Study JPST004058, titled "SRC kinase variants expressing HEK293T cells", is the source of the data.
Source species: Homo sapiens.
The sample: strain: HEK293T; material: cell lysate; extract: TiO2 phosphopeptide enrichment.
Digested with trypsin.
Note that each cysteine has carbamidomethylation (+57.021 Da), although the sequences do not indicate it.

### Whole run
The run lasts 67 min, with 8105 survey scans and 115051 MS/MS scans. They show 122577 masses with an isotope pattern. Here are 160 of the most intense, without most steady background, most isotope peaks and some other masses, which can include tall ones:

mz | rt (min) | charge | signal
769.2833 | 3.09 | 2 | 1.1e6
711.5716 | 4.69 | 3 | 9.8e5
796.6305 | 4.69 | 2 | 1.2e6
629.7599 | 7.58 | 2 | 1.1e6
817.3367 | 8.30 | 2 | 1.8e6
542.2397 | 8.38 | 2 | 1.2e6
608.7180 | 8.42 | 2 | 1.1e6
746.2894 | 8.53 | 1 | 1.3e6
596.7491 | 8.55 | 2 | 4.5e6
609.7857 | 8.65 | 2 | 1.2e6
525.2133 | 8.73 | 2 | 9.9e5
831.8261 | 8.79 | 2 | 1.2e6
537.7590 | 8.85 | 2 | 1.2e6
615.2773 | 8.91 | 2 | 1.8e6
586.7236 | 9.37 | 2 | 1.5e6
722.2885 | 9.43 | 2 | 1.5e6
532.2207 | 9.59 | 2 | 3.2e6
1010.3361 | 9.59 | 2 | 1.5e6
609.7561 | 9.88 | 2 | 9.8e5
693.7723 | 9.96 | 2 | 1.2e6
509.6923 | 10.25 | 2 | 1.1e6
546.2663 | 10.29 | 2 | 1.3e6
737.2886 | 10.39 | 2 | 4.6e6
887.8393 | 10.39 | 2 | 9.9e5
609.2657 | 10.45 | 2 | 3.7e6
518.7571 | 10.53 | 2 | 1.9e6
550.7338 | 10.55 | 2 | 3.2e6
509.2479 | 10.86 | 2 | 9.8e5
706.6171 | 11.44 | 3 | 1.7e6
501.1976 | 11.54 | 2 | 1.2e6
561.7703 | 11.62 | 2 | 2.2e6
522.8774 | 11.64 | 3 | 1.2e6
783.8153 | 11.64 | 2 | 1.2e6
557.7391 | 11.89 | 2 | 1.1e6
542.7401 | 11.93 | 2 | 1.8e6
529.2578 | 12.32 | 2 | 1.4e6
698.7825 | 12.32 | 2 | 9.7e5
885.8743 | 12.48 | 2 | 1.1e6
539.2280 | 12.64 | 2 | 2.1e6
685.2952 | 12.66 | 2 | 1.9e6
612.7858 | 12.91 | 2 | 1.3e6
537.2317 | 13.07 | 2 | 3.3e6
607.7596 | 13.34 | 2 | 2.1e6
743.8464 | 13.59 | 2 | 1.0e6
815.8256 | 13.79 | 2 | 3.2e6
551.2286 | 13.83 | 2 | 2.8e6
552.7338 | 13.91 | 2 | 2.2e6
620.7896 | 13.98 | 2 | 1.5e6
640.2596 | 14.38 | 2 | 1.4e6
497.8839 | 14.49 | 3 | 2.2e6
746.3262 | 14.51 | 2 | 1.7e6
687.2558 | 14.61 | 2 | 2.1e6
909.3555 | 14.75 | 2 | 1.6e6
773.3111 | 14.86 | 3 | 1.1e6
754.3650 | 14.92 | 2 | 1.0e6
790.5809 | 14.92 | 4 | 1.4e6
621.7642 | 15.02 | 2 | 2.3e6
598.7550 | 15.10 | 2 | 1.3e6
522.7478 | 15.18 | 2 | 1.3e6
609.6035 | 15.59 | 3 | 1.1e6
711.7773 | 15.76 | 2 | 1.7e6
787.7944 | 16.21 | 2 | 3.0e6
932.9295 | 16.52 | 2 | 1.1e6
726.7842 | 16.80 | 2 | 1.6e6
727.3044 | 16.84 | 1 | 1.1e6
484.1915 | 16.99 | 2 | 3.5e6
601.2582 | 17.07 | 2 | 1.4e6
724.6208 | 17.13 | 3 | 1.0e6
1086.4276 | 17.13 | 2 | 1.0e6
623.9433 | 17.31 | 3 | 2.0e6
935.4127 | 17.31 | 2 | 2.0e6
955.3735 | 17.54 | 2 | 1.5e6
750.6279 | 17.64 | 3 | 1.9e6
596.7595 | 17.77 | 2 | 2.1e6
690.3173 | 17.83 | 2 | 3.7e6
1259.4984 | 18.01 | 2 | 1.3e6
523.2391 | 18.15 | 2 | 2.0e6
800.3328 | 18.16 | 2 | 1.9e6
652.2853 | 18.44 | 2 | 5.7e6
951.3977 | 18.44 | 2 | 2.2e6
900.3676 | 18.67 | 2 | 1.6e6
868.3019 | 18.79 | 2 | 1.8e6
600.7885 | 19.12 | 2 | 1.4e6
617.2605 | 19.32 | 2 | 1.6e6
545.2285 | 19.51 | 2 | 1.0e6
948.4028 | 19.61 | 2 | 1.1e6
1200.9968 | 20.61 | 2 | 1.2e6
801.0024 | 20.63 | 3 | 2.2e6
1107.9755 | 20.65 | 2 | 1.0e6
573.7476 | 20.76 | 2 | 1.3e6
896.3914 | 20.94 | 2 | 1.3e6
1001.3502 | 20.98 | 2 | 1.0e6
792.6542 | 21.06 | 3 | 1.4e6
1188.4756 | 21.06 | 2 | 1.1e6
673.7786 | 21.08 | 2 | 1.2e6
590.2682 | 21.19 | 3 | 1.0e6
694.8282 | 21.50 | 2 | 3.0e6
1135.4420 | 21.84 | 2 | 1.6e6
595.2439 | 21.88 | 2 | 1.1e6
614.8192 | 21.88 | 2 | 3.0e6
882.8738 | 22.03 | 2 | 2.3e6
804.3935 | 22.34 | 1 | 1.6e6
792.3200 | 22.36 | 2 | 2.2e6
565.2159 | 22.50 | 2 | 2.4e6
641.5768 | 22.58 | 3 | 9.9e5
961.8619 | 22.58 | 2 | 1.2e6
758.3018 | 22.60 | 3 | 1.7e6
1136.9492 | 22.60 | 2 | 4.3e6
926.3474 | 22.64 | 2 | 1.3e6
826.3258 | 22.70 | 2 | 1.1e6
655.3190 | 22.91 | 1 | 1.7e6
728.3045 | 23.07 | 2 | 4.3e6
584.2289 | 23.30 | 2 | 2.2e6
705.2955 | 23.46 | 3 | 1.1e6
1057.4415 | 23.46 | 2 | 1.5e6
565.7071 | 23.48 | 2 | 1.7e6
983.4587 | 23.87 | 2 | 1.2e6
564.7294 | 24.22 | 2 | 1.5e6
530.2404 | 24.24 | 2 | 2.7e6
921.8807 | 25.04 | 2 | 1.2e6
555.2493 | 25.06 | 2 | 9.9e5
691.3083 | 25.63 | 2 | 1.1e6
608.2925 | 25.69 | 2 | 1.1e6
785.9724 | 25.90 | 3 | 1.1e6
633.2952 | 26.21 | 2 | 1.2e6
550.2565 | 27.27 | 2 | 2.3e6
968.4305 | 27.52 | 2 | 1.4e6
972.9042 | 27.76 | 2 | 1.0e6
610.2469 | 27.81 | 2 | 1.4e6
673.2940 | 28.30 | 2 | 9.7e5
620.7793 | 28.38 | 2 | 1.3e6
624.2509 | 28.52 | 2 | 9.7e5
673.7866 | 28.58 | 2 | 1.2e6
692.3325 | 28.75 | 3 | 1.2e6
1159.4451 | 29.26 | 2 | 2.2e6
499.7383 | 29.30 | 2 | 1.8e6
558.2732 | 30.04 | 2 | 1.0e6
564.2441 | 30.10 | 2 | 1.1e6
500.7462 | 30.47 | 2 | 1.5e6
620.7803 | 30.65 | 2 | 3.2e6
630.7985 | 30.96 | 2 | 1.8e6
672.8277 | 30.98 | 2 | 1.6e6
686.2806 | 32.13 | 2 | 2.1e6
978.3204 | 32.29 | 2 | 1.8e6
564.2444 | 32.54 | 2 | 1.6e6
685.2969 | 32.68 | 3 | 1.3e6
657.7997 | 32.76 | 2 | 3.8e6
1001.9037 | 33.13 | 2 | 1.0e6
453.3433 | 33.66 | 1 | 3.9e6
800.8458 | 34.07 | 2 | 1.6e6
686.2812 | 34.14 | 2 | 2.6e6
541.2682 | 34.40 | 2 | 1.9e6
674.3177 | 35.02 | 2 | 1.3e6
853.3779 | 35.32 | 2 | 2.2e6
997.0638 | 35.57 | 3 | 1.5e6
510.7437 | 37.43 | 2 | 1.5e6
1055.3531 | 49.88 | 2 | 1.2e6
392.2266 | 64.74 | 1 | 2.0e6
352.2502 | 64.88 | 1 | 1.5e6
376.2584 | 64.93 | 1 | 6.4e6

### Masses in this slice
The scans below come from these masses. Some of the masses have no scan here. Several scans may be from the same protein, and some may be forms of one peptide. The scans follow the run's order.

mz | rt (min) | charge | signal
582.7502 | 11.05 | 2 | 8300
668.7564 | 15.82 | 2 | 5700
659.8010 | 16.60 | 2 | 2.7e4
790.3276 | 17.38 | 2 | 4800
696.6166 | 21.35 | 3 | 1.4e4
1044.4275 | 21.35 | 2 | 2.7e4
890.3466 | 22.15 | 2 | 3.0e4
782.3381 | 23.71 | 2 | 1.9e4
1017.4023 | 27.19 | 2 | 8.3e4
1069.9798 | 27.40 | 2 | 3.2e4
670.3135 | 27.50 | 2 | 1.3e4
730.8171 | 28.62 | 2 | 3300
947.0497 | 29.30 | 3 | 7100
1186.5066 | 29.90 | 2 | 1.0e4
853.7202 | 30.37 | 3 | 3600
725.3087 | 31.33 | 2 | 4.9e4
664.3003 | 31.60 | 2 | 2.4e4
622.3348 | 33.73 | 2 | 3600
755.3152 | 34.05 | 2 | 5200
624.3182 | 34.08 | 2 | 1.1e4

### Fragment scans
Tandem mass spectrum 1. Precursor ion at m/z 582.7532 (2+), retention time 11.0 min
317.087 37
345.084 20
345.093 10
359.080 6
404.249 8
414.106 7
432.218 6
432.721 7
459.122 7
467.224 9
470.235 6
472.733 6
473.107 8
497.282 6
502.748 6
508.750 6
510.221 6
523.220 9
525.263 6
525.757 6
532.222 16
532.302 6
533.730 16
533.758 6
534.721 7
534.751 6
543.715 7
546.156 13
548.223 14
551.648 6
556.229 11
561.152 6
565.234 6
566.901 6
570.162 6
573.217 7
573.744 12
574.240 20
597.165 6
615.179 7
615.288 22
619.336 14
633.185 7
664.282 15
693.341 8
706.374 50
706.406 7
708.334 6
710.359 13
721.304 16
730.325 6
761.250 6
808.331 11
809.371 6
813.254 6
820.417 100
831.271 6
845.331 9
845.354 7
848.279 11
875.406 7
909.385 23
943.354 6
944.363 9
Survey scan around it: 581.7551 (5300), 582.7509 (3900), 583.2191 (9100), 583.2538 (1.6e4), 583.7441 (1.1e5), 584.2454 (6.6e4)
Rank 1: TY[+79.9663]NSSQSIGK, confident
Marked peaks: 820.417 = y8+, 706.374 = y7+, 317.087 = a2+, 345.084 = b2+, 574.240 = precursor-NH3++, 532.222 = y9++, 619.336 = y6+, 546.156 = b4+, 573.744 = precursor-H2O++, 848.279 = b7+, 523.220 = y9-H2O++, 404.249 = y4+, 615.179 = b5-H2O+, 633.185 = b5+, 459.122 = b3+, 532.302 = y5+, 761.250 = b6+, 533.758 = precursor-H3PO4++, 943.354 = b8-H2O+, 831.271 = b7-NH3+

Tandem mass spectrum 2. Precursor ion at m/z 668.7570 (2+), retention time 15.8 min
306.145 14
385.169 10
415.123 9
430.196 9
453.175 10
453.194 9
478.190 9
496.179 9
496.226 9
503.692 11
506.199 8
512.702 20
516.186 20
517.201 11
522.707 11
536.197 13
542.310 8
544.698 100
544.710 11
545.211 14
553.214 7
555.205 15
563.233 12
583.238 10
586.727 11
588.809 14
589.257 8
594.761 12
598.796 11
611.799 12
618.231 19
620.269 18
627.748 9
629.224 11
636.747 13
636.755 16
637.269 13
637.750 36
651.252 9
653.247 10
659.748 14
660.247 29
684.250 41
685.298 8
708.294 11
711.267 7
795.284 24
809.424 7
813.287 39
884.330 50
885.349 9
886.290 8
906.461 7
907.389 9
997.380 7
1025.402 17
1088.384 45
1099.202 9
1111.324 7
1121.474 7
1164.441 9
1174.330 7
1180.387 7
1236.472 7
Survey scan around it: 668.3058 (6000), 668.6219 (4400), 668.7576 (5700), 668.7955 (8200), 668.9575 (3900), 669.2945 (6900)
Rank 1: TFGM[+15.9949]AEEY[+79.9663]HR, confident
Marked peaks: 544.698 = y8++, 884.330 = y6+, 1088.384 = y8+, 684.250 = y4+, 813.287 = y5+, 660.247 = precursor-NH3++, 795.284 = y5-H2O+, 516.186 = y7++, 512.702 = y8-CH4SO++, 618.231 = y9++, 636.755 = precursor-CH4SO++, 555.205 = y3+, 659.748 = precursor-H2O++, 306.145 = b3+, 453.175 = b4+, 589.257 = b6-CH4SO+

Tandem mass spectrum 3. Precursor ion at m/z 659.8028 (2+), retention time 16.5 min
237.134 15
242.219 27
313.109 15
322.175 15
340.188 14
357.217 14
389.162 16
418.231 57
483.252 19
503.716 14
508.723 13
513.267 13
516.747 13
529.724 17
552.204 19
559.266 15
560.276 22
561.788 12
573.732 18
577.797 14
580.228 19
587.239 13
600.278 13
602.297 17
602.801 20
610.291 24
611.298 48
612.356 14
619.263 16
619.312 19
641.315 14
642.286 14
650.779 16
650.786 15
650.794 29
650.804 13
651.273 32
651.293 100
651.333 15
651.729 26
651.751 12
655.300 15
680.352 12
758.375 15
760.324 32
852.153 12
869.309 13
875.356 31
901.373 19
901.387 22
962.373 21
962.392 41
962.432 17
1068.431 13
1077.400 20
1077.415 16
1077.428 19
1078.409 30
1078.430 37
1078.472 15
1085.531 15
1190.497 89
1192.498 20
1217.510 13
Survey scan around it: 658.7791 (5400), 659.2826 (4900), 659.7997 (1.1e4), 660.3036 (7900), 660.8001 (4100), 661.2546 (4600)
Rank 1: KLDSDVY[+79.9663]PSSK, confident
Marked peaks: 651.293 = precursor-NH3++, 1190.497 = y10+, 418.231 = y4+, 962.392 = y8+, 760.324 = y6+, 875.356 = y7+, 650.794 = precursor-H2O++, 901.373 = b7+, 1077.415 = y9+, 559.266 = b5+, 357.217 = b3+, 641.315 = b6-NH3+, 340.188 = b3-NH3+, 1068.431 = b9-NH3+, 587.239 = y10-NH3++

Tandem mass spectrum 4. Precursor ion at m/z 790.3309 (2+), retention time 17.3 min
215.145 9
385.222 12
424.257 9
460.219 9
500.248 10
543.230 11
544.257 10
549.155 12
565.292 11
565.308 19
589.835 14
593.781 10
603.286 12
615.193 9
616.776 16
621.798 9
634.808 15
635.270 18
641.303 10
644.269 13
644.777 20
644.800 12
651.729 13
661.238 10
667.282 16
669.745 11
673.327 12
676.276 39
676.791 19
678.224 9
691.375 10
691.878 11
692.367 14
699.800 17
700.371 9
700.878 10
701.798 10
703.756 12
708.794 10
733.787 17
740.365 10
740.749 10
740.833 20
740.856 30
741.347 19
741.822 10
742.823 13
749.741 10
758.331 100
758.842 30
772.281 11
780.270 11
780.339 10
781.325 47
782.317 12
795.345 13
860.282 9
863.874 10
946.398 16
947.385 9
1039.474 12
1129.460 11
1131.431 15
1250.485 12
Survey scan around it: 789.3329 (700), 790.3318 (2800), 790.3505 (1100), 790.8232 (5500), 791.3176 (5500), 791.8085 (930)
Rank 1: IDTM[+15.9949]GTY[+79.9663]HGM[+15.9949]TLK, probable
Marked peaks: 758.331 = precursor-CH4SO++, 781.325 = precursor-H2O++, 676.276 = y11++, 565.308 = y5+, 741.347 = precursor-H3PO4++, 635.270 = b6+, 733.787 = y12++, 651.729 = b11-H2O++, 1250.485 = y10+, 543.230 = y9-H2O++, 860.282 = b7-H2O+

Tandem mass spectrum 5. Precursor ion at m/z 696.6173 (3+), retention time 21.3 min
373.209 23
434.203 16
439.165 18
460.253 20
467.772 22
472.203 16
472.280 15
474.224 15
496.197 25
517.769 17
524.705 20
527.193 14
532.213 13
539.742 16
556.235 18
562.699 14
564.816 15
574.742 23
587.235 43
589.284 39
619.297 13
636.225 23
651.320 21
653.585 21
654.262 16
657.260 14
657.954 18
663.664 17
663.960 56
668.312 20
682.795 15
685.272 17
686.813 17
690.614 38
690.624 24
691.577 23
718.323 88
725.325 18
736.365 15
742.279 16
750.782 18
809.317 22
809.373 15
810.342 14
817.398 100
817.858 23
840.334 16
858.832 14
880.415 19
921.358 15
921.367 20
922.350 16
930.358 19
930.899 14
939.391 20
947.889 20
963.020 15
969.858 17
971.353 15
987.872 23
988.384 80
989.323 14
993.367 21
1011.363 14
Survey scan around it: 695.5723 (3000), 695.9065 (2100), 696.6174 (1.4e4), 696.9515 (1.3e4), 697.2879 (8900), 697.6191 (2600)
Rank 1: IDENS[+79.9663]DKEMEVEESPEK, confident
Marked peaks: 817.398 = y7+, 718.323 = y6+, 663.960 = precursor-H3PO4+++, 587.235 = b10-H3PO4++, 589.284 = y5+, 690.614 = precursor-H2O+++, 373.209 = y3+, 636.225 = b10++, 987.872 = y16++, 809.317 = b14-H3PO4++, 993.367 = b8-H2O+, 930.358 = y15++, 725.325 = y12++, 472.203 = b4+, 921.358 = y15-H2O++, 971.353 = b16++, 1011.363 = b8+, 562.699 = b9-H2O++

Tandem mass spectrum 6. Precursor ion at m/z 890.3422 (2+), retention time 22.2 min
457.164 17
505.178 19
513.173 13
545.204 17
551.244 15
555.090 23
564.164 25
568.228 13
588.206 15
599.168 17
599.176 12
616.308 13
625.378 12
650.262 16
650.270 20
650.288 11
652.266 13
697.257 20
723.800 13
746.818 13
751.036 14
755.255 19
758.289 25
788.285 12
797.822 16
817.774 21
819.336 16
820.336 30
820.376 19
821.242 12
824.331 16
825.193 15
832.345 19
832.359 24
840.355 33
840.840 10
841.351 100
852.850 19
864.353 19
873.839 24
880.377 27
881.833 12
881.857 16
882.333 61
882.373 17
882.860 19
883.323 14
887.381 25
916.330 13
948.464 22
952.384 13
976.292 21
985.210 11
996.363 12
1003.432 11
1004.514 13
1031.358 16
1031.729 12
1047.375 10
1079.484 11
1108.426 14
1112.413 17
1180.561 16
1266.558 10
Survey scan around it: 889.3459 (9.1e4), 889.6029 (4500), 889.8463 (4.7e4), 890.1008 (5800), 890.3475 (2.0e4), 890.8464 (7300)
Rank 1: S[+79.9663]TSNETMQAVEDGDSK via the M+1 peak, unlikely or STSNET[+79.9663]MQAVEDGDSK via the M+1 peak, unlikely or STS[+79.9663]NETMQAVEDGDSK via the M+1 peak, unlikely
Marked peaks (best match): 820.376 = y8+, 1112.413 = b10-NH3+, 599.168 = b5+, 650.262 = y6+, 797.822 = y15-NH3++, 746.818 = y14-H2O++, 1079.484 = y10+, 840.840 = precursor-H3PO4++

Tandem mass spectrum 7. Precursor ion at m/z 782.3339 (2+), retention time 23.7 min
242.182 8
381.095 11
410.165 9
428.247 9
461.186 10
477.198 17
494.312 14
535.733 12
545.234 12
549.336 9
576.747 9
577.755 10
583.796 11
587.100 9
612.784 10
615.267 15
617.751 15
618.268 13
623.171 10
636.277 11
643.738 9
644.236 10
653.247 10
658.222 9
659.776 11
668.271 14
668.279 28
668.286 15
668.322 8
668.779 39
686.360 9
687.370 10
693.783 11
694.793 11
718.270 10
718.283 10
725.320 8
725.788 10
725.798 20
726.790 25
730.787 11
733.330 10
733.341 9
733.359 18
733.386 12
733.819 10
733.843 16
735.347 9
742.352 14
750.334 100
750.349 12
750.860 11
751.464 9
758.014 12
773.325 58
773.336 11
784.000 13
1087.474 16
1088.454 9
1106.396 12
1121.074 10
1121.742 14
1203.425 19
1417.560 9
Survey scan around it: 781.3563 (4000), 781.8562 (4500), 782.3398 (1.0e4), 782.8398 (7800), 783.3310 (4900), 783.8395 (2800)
Rank 1: IDTM[+15.9949]GTY[+79.9663]HGMTLK, confident
Marked peaks: 750.334 = precursor-CH4SO++, 773.325 = precursor-H2O++, 668.779 = y11++ 13C, 668.279 = y11++, 1203.425 = b10+, 477.198 = b4+, 1087.474 = y9+, 617.751 = y10++, 535.733 = y9-NH3++, 636.277 = y11-CH4SO++, 659.776 = y11-NH3++, 644.236 = b11-H2O++ 13C, 725.788 = y12++, 686.360 = y6+, 643.738 = b11-H2O++, 1417.560 = b12+, 733.341 = precursor-H3PO4++

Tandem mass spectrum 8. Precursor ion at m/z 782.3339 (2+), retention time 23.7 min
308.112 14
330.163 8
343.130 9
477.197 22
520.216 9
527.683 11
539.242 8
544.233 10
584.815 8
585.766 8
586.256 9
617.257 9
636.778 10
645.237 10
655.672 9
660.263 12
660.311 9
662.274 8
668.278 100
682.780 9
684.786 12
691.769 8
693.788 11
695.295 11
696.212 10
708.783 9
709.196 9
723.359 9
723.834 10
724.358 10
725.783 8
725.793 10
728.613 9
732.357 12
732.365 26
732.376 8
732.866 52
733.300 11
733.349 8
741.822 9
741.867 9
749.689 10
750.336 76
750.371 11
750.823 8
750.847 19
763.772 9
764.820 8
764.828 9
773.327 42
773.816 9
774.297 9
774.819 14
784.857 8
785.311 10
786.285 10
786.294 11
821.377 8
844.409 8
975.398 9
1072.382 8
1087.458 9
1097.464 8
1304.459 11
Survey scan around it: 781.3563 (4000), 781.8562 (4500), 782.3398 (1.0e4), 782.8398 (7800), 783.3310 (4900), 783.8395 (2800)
The same precursor as scan 7 and at about the same time. Recurring here: scan 7's b4+, y9+, y11++ and y12++.
Rank 1: IDTM[+15.9949]GTY[+79.9663]HGMTLK, confident
Marked peaks: 668.278 = y11++, 773.327 = precursor-H2O++, 477.197 = b4+, 1304.459 = b11+, 693.788 = y12-CH4SO++, 527.683 = b9-H2O++, 544.233 = y9++, 725.793 = y12++, 1087.458 = y9+, 773.816 = precursor-NH3++, 617.257 = b6-H2O+, 1072.382 = b9+, 733.349 = precursor-H3PO4++, 330.163 = b3+

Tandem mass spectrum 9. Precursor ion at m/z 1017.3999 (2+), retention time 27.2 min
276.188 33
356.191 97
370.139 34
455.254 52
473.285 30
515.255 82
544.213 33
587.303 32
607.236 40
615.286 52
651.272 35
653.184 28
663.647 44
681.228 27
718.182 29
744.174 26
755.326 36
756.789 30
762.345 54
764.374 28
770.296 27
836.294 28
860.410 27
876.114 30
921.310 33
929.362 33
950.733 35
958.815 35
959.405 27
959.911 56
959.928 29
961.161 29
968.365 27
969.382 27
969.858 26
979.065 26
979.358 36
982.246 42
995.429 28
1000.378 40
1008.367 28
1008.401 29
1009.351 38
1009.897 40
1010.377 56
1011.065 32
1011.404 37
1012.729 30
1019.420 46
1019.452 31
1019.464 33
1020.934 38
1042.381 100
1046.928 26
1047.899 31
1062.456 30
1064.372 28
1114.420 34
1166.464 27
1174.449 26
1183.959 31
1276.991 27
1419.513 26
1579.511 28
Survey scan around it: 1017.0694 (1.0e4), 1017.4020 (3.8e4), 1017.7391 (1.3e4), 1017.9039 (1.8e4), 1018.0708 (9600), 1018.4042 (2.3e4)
Rank 1: LNQVCFDDDGTSS[+79.9663]PQDR, likely or LNQVCFDDDGTS[+79.9663]SPQDR, unlikely or LNQVCFDDDGT[+79.9663]SSPQDR, unlikely
Marked peaks (best match): 1042.381 = y9+, 356.191 = b3+, 515.255 = y4+, 455.254 = b4+, 615.286 = b5+, 1008.401 = precursor-H2O++, 1579.511 = y13+, 1419.513 = y12+, 1174.449 = y11-H3PO4+

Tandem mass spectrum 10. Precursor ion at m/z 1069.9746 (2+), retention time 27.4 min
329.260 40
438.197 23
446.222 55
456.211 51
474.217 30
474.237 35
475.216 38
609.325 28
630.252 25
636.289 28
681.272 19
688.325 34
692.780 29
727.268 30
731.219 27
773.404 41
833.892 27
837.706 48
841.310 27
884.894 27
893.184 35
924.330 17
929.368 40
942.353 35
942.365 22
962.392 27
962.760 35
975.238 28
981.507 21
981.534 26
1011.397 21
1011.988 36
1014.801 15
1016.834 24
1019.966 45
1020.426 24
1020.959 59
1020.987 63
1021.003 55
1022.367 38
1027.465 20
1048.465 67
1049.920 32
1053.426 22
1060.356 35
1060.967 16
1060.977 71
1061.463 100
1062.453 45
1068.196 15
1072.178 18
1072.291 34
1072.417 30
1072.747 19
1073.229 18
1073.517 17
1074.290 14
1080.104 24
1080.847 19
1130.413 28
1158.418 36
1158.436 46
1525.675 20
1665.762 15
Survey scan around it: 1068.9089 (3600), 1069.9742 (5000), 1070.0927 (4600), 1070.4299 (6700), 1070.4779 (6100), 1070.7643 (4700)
Rank 1: PSSTTPTPLVSETGGNS[+79.9663]PSDK, likely
Marked peaks: 1061.463 = precursor-NH3++, 1060.977 = precursor-H2O++, 1020.987 = precursor-H3PO4++, 446.222 = y4+, 456.211 = b5-H2O+, 1158.436 = y11+, 942.353 = y9+, 474.217 = b5+, 727.268 = y6+, 841.310 = y8+, 981.534 = b10+, 924.330 = y9-H2O+, 1665.762 = y16+

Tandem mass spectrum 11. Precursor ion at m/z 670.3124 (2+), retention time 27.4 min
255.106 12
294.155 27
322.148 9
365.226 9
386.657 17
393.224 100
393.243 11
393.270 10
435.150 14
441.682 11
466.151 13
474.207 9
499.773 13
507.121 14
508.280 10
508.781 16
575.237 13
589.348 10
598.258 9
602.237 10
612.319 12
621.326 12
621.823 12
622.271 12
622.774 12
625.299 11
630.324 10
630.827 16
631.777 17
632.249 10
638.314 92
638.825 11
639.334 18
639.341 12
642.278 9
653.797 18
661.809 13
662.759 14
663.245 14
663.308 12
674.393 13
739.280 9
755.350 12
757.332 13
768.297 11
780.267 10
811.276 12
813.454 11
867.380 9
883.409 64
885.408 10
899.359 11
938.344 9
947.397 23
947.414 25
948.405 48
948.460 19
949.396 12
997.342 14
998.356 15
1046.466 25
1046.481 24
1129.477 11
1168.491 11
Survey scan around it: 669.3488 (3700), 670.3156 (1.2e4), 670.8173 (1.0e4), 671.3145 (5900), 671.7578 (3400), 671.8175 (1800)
Rank 1: HGVVPLATY[+79.9663]M[+15.9949]R, probable
Marked peaks: 393.224 = b4+, 638.314 = precursor-CH4SO++, 883.409 = y7-CH4SO+, 294.155 = b3+, 947.414 = y7+, 1046.481 = y8+, 674.393 = b7+, 661.809 = precursor-NH3++, 621.823 = precursor-H3PO4++ 13C, 621.326 = precursor-H3PO4++, 602.237 = y4-CH4SO+, 474.207 = y7++, 322.148 = y2+

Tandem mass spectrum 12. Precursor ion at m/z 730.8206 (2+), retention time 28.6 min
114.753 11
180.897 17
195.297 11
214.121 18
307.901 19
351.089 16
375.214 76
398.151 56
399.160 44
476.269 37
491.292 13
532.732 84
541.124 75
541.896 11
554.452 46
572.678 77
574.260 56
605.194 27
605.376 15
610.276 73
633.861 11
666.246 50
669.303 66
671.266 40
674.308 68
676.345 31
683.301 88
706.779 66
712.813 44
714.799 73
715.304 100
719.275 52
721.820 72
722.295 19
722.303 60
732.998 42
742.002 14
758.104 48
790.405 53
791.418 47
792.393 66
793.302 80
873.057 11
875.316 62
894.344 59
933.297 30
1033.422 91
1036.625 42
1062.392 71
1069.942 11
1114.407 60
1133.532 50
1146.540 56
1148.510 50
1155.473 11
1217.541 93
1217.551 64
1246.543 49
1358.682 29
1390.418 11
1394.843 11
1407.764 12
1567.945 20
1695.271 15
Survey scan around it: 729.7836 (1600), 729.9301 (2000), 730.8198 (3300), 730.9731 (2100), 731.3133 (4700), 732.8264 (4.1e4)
Rank 1: NEALY[+79.9663]NAEELSK, confident
Marked peaks: 1217.541 = y10+, 1033.422 = y8+, 721.820 = precursor-H2O++, 722.303 = precursor-NH3++, 1114.407 = b9+, 476.269 = y4+, 676.345 = y6+

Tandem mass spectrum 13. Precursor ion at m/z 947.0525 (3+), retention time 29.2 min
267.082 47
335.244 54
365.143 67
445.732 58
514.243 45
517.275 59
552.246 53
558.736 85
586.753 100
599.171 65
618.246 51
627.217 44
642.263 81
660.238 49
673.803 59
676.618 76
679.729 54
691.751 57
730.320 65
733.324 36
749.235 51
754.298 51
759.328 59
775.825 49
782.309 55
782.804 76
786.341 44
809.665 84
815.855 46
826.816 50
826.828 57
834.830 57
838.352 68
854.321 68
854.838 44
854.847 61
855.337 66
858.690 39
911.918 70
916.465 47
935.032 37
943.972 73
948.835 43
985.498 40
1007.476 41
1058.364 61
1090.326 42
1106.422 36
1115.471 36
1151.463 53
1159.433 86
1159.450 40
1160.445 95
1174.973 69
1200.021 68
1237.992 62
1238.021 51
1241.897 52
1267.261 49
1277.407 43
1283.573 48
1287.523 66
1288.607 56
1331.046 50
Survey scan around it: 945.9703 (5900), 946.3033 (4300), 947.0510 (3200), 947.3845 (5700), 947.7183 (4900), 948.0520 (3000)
Rank 1: no peptide assigned

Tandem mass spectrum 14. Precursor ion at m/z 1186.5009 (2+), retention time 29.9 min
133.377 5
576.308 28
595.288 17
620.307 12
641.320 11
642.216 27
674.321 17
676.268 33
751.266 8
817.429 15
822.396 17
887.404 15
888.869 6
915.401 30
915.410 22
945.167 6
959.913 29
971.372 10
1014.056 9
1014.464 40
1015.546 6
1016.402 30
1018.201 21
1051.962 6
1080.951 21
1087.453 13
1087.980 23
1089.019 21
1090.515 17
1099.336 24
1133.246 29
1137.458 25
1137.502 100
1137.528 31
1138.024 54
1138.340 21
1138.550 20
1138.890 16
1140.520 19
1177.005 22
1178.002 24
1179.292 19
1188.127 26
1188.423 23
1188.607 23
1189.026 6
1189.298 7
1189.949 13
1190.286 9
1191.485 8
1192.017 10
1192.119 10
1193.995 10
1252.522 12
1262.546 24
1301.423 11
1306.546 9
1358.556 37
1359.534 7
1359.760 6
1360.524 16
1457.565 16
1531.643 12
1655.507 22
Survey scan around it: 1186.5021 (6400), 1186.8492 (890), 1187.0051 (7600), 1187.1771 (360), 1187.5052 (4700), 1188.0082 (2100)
Rank 1: T[+79.9663]PAAPASPAAVPSEGSGGS[+79.9663]TTGWR, unlikely or T[+79.9663]PAAPASPAAVPSEGS[+79.9663]GGSTTGWR, unlikely or TPAAPAS[+79.9663]PAAVPSEGS[+79.9663]GGSTTGWR, unlikely or TPAAPAS[+79.9663]PAAVPSEGSGGS[+79.9663]TTGWR, unlikely
Marked peaks (best match): 1137.502 = precursor-H3PO4++, 1014.464 = b11+, 1358.556 = y13+, 676.268 = b7+, 915.401 = b10+, 1178.002 = precursor-NH3++, 887.404 = a10+, 817.429 = b10-H3PO4+, 620.307 = y5+, 971.372 = y9-NH3+

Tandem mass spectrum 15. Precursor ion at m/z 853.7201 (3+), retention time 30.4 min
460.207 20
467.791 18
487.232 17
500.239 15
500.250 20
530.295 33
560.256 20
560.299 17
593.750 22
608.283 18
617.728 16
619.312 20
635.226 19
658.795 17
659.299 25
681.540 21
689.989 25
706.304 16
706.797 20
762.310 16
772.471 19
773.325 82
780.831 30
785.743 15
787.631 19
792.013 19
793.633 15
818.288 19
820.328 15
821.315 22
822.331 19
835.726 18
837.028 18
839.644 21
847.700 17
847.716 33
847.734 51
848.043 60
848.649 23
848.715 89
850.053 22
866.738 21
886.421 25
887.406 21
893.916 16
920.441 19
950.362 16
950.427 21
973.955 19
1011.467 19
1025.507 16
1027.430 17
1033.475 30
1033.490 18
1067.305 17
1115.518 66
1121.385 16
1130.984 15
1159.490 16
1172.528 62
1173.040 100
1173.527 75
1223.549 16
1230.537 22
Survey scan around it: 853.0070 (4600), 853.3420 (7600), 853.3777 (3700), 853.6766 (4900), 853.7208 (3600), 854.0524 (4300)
Rank 1: NTDYTELHQQNTDLIY[+79.9663]QTGPK, probable
Marked peaks: 773.325 = y6+, 1172.528 = y19++, 848.043 = precursor-NH3+++, 847.716 = precursor-H2O+++, 530.295 = y5+, 780.831 = b13++, 1230.537 = b10+, 500.250 = y8++, 973.955 = y16-H2O++, 608.283 = y10++, 1033.490 = y17++, 893.916 = b15++, 820.328 = b7-NH3+

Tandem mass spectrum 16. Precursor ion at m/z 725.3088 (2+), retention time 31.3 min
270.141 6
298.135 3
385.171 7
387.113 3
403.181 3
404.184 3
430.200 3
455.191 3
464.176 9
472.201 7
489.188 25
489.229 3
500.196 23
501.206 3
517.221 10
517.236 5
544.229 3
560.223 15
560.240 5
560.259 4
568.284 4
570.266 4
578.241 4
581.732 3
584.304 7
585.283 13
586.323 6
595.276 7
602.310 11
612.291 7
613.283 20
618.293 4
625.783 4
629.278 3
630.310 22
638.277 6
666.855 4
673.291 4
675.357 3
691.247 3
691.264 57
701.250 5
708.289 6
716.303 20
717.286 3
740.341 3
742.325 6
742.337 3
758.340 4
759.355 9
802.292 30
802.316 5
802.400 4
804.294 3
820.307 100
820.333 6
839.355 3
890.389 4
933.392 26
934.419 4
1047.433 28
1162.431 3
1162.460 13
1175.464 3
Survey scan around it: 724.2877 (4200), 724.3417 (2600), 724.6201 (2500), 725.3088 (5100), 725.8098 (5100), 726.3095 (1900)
Rank 1: SSLDNIEMAY[+79.9663]AR, confident
Marked peaks: 820.307 = y6+, 691.264 = y5+, 802.292 = y6-H2O+, 1047.433 = y8+, 933.392 = y7+, 489.188 = y3+, 500.196 = b5-NH3+, 630.310 = b6+, 716.303 = precursor-H2O++, 613.283 = b6-NH3+, 560.223 = y4+, 1162.460 = y9+, 602.310 = a6+, 517.221 = b5+, 759.355 = b7+, 612.291 = b6-H2O+, 385.171 = b4-H2O+, 472.201 = int DNIE, 270.141 = b3-H2O+, 742.325 = b7-NH3+, 638.277 = y10++, 890.389 = b8+, 581.732 = y9++, 403.181 = b4+, 489.229 = a5+, 629.278 = y10-H2O++

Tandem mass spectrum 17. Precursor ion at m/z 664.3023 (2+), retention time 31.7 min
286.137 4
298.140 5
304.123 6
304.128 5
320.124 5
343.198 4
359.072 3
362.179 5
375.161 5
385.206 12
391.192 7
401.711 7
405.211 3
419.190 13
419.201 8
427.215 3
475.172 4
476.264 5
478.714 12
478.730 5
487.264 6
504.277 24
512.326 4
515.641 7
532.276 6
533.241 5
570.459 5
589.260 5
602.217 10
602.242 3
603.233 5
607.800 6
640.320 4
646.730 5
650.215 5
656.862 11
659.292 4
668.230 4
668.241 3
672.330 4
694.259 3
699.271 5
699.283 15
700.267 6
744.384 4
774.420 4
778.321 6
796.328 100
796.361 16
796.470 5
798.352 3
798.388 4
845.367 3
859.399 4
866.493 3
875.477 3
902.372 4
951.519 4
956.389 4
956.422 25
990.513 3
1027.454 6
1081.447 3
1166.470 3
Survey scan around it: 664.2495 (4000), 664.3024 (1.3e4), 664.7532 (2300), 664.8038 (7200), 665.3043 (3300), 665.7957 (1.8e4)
Rank 1: VFDGIPPPY[+79.9663]DK, confident
Marked peaks: 796.328 = y6+, 504.277 = a5+, 419.190 = b4+, 602.217 = y4+, 391.192 = a4+, 778.321 = y6-H2O+, 532.276 = b5+, 650.215 = int PPPY[+79.9663]D, 320.124 = int FDG, 699.271 = y5+, 286.137 = int DGI, 1081.447 = y9+

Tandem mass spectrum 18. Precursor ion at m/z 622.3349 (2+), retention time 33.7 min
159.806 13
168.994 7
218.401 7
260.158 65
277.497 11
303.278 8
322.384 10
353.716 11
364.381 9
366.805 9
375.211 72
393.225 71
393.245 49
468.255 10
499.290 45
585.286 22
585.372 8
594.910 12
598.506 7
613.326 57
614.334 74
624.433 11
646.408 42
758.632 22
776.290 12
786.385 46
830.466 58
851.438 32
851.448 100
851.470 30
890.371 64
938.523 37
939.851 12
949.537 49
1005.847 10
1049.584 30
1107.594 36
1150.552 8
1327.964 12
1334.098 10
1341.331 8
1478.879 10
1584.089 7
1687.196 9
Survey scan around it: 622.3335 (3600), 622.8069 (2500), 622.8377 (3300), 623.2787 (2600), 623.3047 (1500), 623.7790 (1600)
Rank 1: HGVVPLATYMR, probable
Marked peaks: 851.448 = y7+, 375.211 = b4-H2O+, 393.225 = b4+, 613.326 = precursor-H2O++, 938.523 = b9+, 1049.584 = y9+

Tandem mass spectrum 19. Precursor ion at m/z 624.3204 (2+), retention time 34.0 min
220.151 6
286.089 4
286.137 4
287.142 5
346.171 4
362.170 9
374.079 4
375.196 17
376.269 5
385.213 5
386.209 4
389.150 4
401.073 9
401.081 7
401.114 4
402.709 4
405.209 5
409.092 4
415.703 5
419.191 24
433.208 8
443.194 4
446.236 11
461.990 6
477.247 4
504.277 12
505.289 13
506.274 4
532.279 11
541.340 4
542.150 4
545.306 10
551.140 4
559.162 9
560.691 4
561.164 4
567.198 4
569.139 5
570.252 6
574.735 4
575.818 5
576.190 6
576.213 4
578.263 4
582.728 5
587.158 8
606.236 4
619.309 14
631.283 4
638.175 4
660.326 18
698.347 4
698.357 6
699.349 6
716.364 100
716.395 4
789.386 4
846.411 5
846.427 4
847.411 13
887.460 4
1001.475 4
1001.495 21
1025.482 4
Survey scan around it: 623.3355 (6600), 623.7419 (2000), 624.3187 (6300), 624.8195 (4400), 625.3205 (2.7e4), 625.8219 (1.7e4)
Compared with scan 17, this peptide measures about 79.96 Da lighter. The peaks in common include scan 17's b4+ and b5+. Shifted by that mass: that scan's y5+ to 619.309, y6+ to 716.364, y9+ to 1001.495.
Rank 1: VFDGIPPPYDK, confident
Marked peaks: 716.364 = y6+, 419.191 = b4+, 1001.495 = y9+, 619.309 = y5+, 532.279 = b5+, 362.170 = b3+, 433.208 = int FDGI, 286.137 = int DGI, 698.347 = y6-H2O+

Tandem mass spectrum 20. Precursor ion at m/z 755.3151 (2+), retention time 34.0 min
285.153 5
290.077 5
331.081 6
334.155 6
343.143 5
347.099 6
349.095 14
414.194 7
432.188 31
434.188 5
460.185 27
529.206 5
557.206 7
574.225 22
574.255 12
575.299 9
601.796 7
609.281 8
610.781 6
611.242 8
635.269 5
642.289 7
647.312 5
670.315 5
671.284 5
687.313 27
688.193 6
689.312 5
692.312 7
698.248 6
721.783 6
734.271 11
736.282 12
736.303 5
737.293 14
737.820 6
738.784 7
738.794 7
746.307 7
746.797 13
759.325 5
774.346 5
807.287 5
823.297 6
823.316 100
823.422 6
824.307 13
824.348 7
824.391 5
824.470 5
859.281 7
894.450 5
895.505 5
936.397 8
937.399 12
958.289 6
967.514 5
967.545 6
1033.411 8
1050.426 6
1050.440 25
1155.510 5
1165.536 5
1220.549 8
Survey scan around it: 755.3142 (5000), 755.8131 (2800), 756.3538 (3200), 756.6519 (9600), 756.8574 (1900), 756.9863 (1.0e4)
Rank 1: CEGINISGNFY[+79.9663]R, confident
Marked peaks: 823.316 = y6+, 432.188 = a4+, 460.185 = b4+, 687.313 = b6+, 1050.440 = y8+, 574.225 = b5+, 746.797 = precursor-NH3++, 736.282 = y5+, 936.397 = y7+, 1220.549 = y10+, 1033.411 = y8-NH3+, 557.206 = b5-NH3+, 746.307 = precursor-H2O++, 347.099 = b3+, 610.781 = y10++, 774.346 = b7+, 290.077 = b2+

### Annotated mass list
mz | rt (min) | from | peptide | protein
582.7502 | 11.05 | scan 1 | TY[+79.9663]NSSQSIGK | ZNF292
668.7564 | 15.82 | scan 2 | TFGM[+15.9949]AEEY[+79.9663]HR | NUP93
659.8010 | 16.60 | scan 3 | KLDSDVY[+79.9663]PSSK | QSER1
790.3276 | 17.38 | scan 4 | IDTM[+15.9949]GTY[+79.9663]HGM[+15.9949]TLK | CDC73
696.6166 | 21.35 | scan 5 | IDENS[+79.9663]DKEMEVEESPEK | FNBP4
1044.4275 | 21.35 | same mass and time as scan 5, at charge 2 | IDENS[+79.9663]DKEMEVEESPEK | FNBP4
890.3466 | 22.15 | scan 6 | S[+79.9663]TSNETMQAVEDGDSK via the M+1 peak (only a guess) | QSER1, if the peptide is right
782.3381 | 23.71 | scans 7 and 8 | IDTM[+15.9949]GTY[+79.9663]HGMTLK | CDC73
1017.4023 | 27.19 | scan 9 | LNQVCFDDDGTSS[+79.9663]PQDR (site uncertain) | NUP93
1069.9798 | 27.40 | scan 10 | PSSTTPTPLVSETGGNS[+79.9663]PSDK (uncertain) | QSER1, if the peptide is right
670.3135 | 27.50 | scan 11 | HGVVPLATY[+79.9663]M[+15.9949]R | RPL21
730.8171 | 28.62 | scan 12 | NEALY[+79.9663]NAEELSK | CCDC18
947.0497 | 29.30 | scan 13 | unlabelled | -
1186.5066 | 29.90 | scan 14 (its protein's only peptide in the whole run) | T[+79.9663]PAAPASPAAVPSEGSGGS[+79.9663]TTGWR (only a guess) | CENPB, if the peptide is right (rests on one peptide)
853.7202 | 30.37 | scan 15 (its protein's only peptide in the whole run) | NTDYTELHQQNTDLIY[+79.9663]QTGPK | GOLGA5 (rests on one peptide)
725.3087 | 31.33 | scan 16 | SSLDNIEMAY[+79.9663]AR | NUP93
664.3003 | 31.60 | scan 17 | VFDGIPPPY[+79.9663]DK | RPL13A (or a close relative)
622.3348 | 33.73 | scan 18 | HGVVPLATYMR | RPL21
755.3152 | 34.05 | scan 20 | CEGINISGNFY[+79.9663]R | RPL13A
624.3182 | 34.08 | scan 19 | VFDGIPPPYDK | RPL13A (or a close relative)

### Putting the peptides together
- Scans 2, 9 and 16: 3 peptides of Nuclear pore complex protein Nup93 (NUP93, Q8N1F7). These scans cover residues 121-130, 176-187 and 418-434 of its 819 residues.
- Scans 17, 19 and 20: 2 peptides of Large ribosomal subunit protein uL13 (RPL13A, P40429). These scans cover residues 38-49 and 104-114 of its 203 residues. 1 of the peptides could also come from a close relative.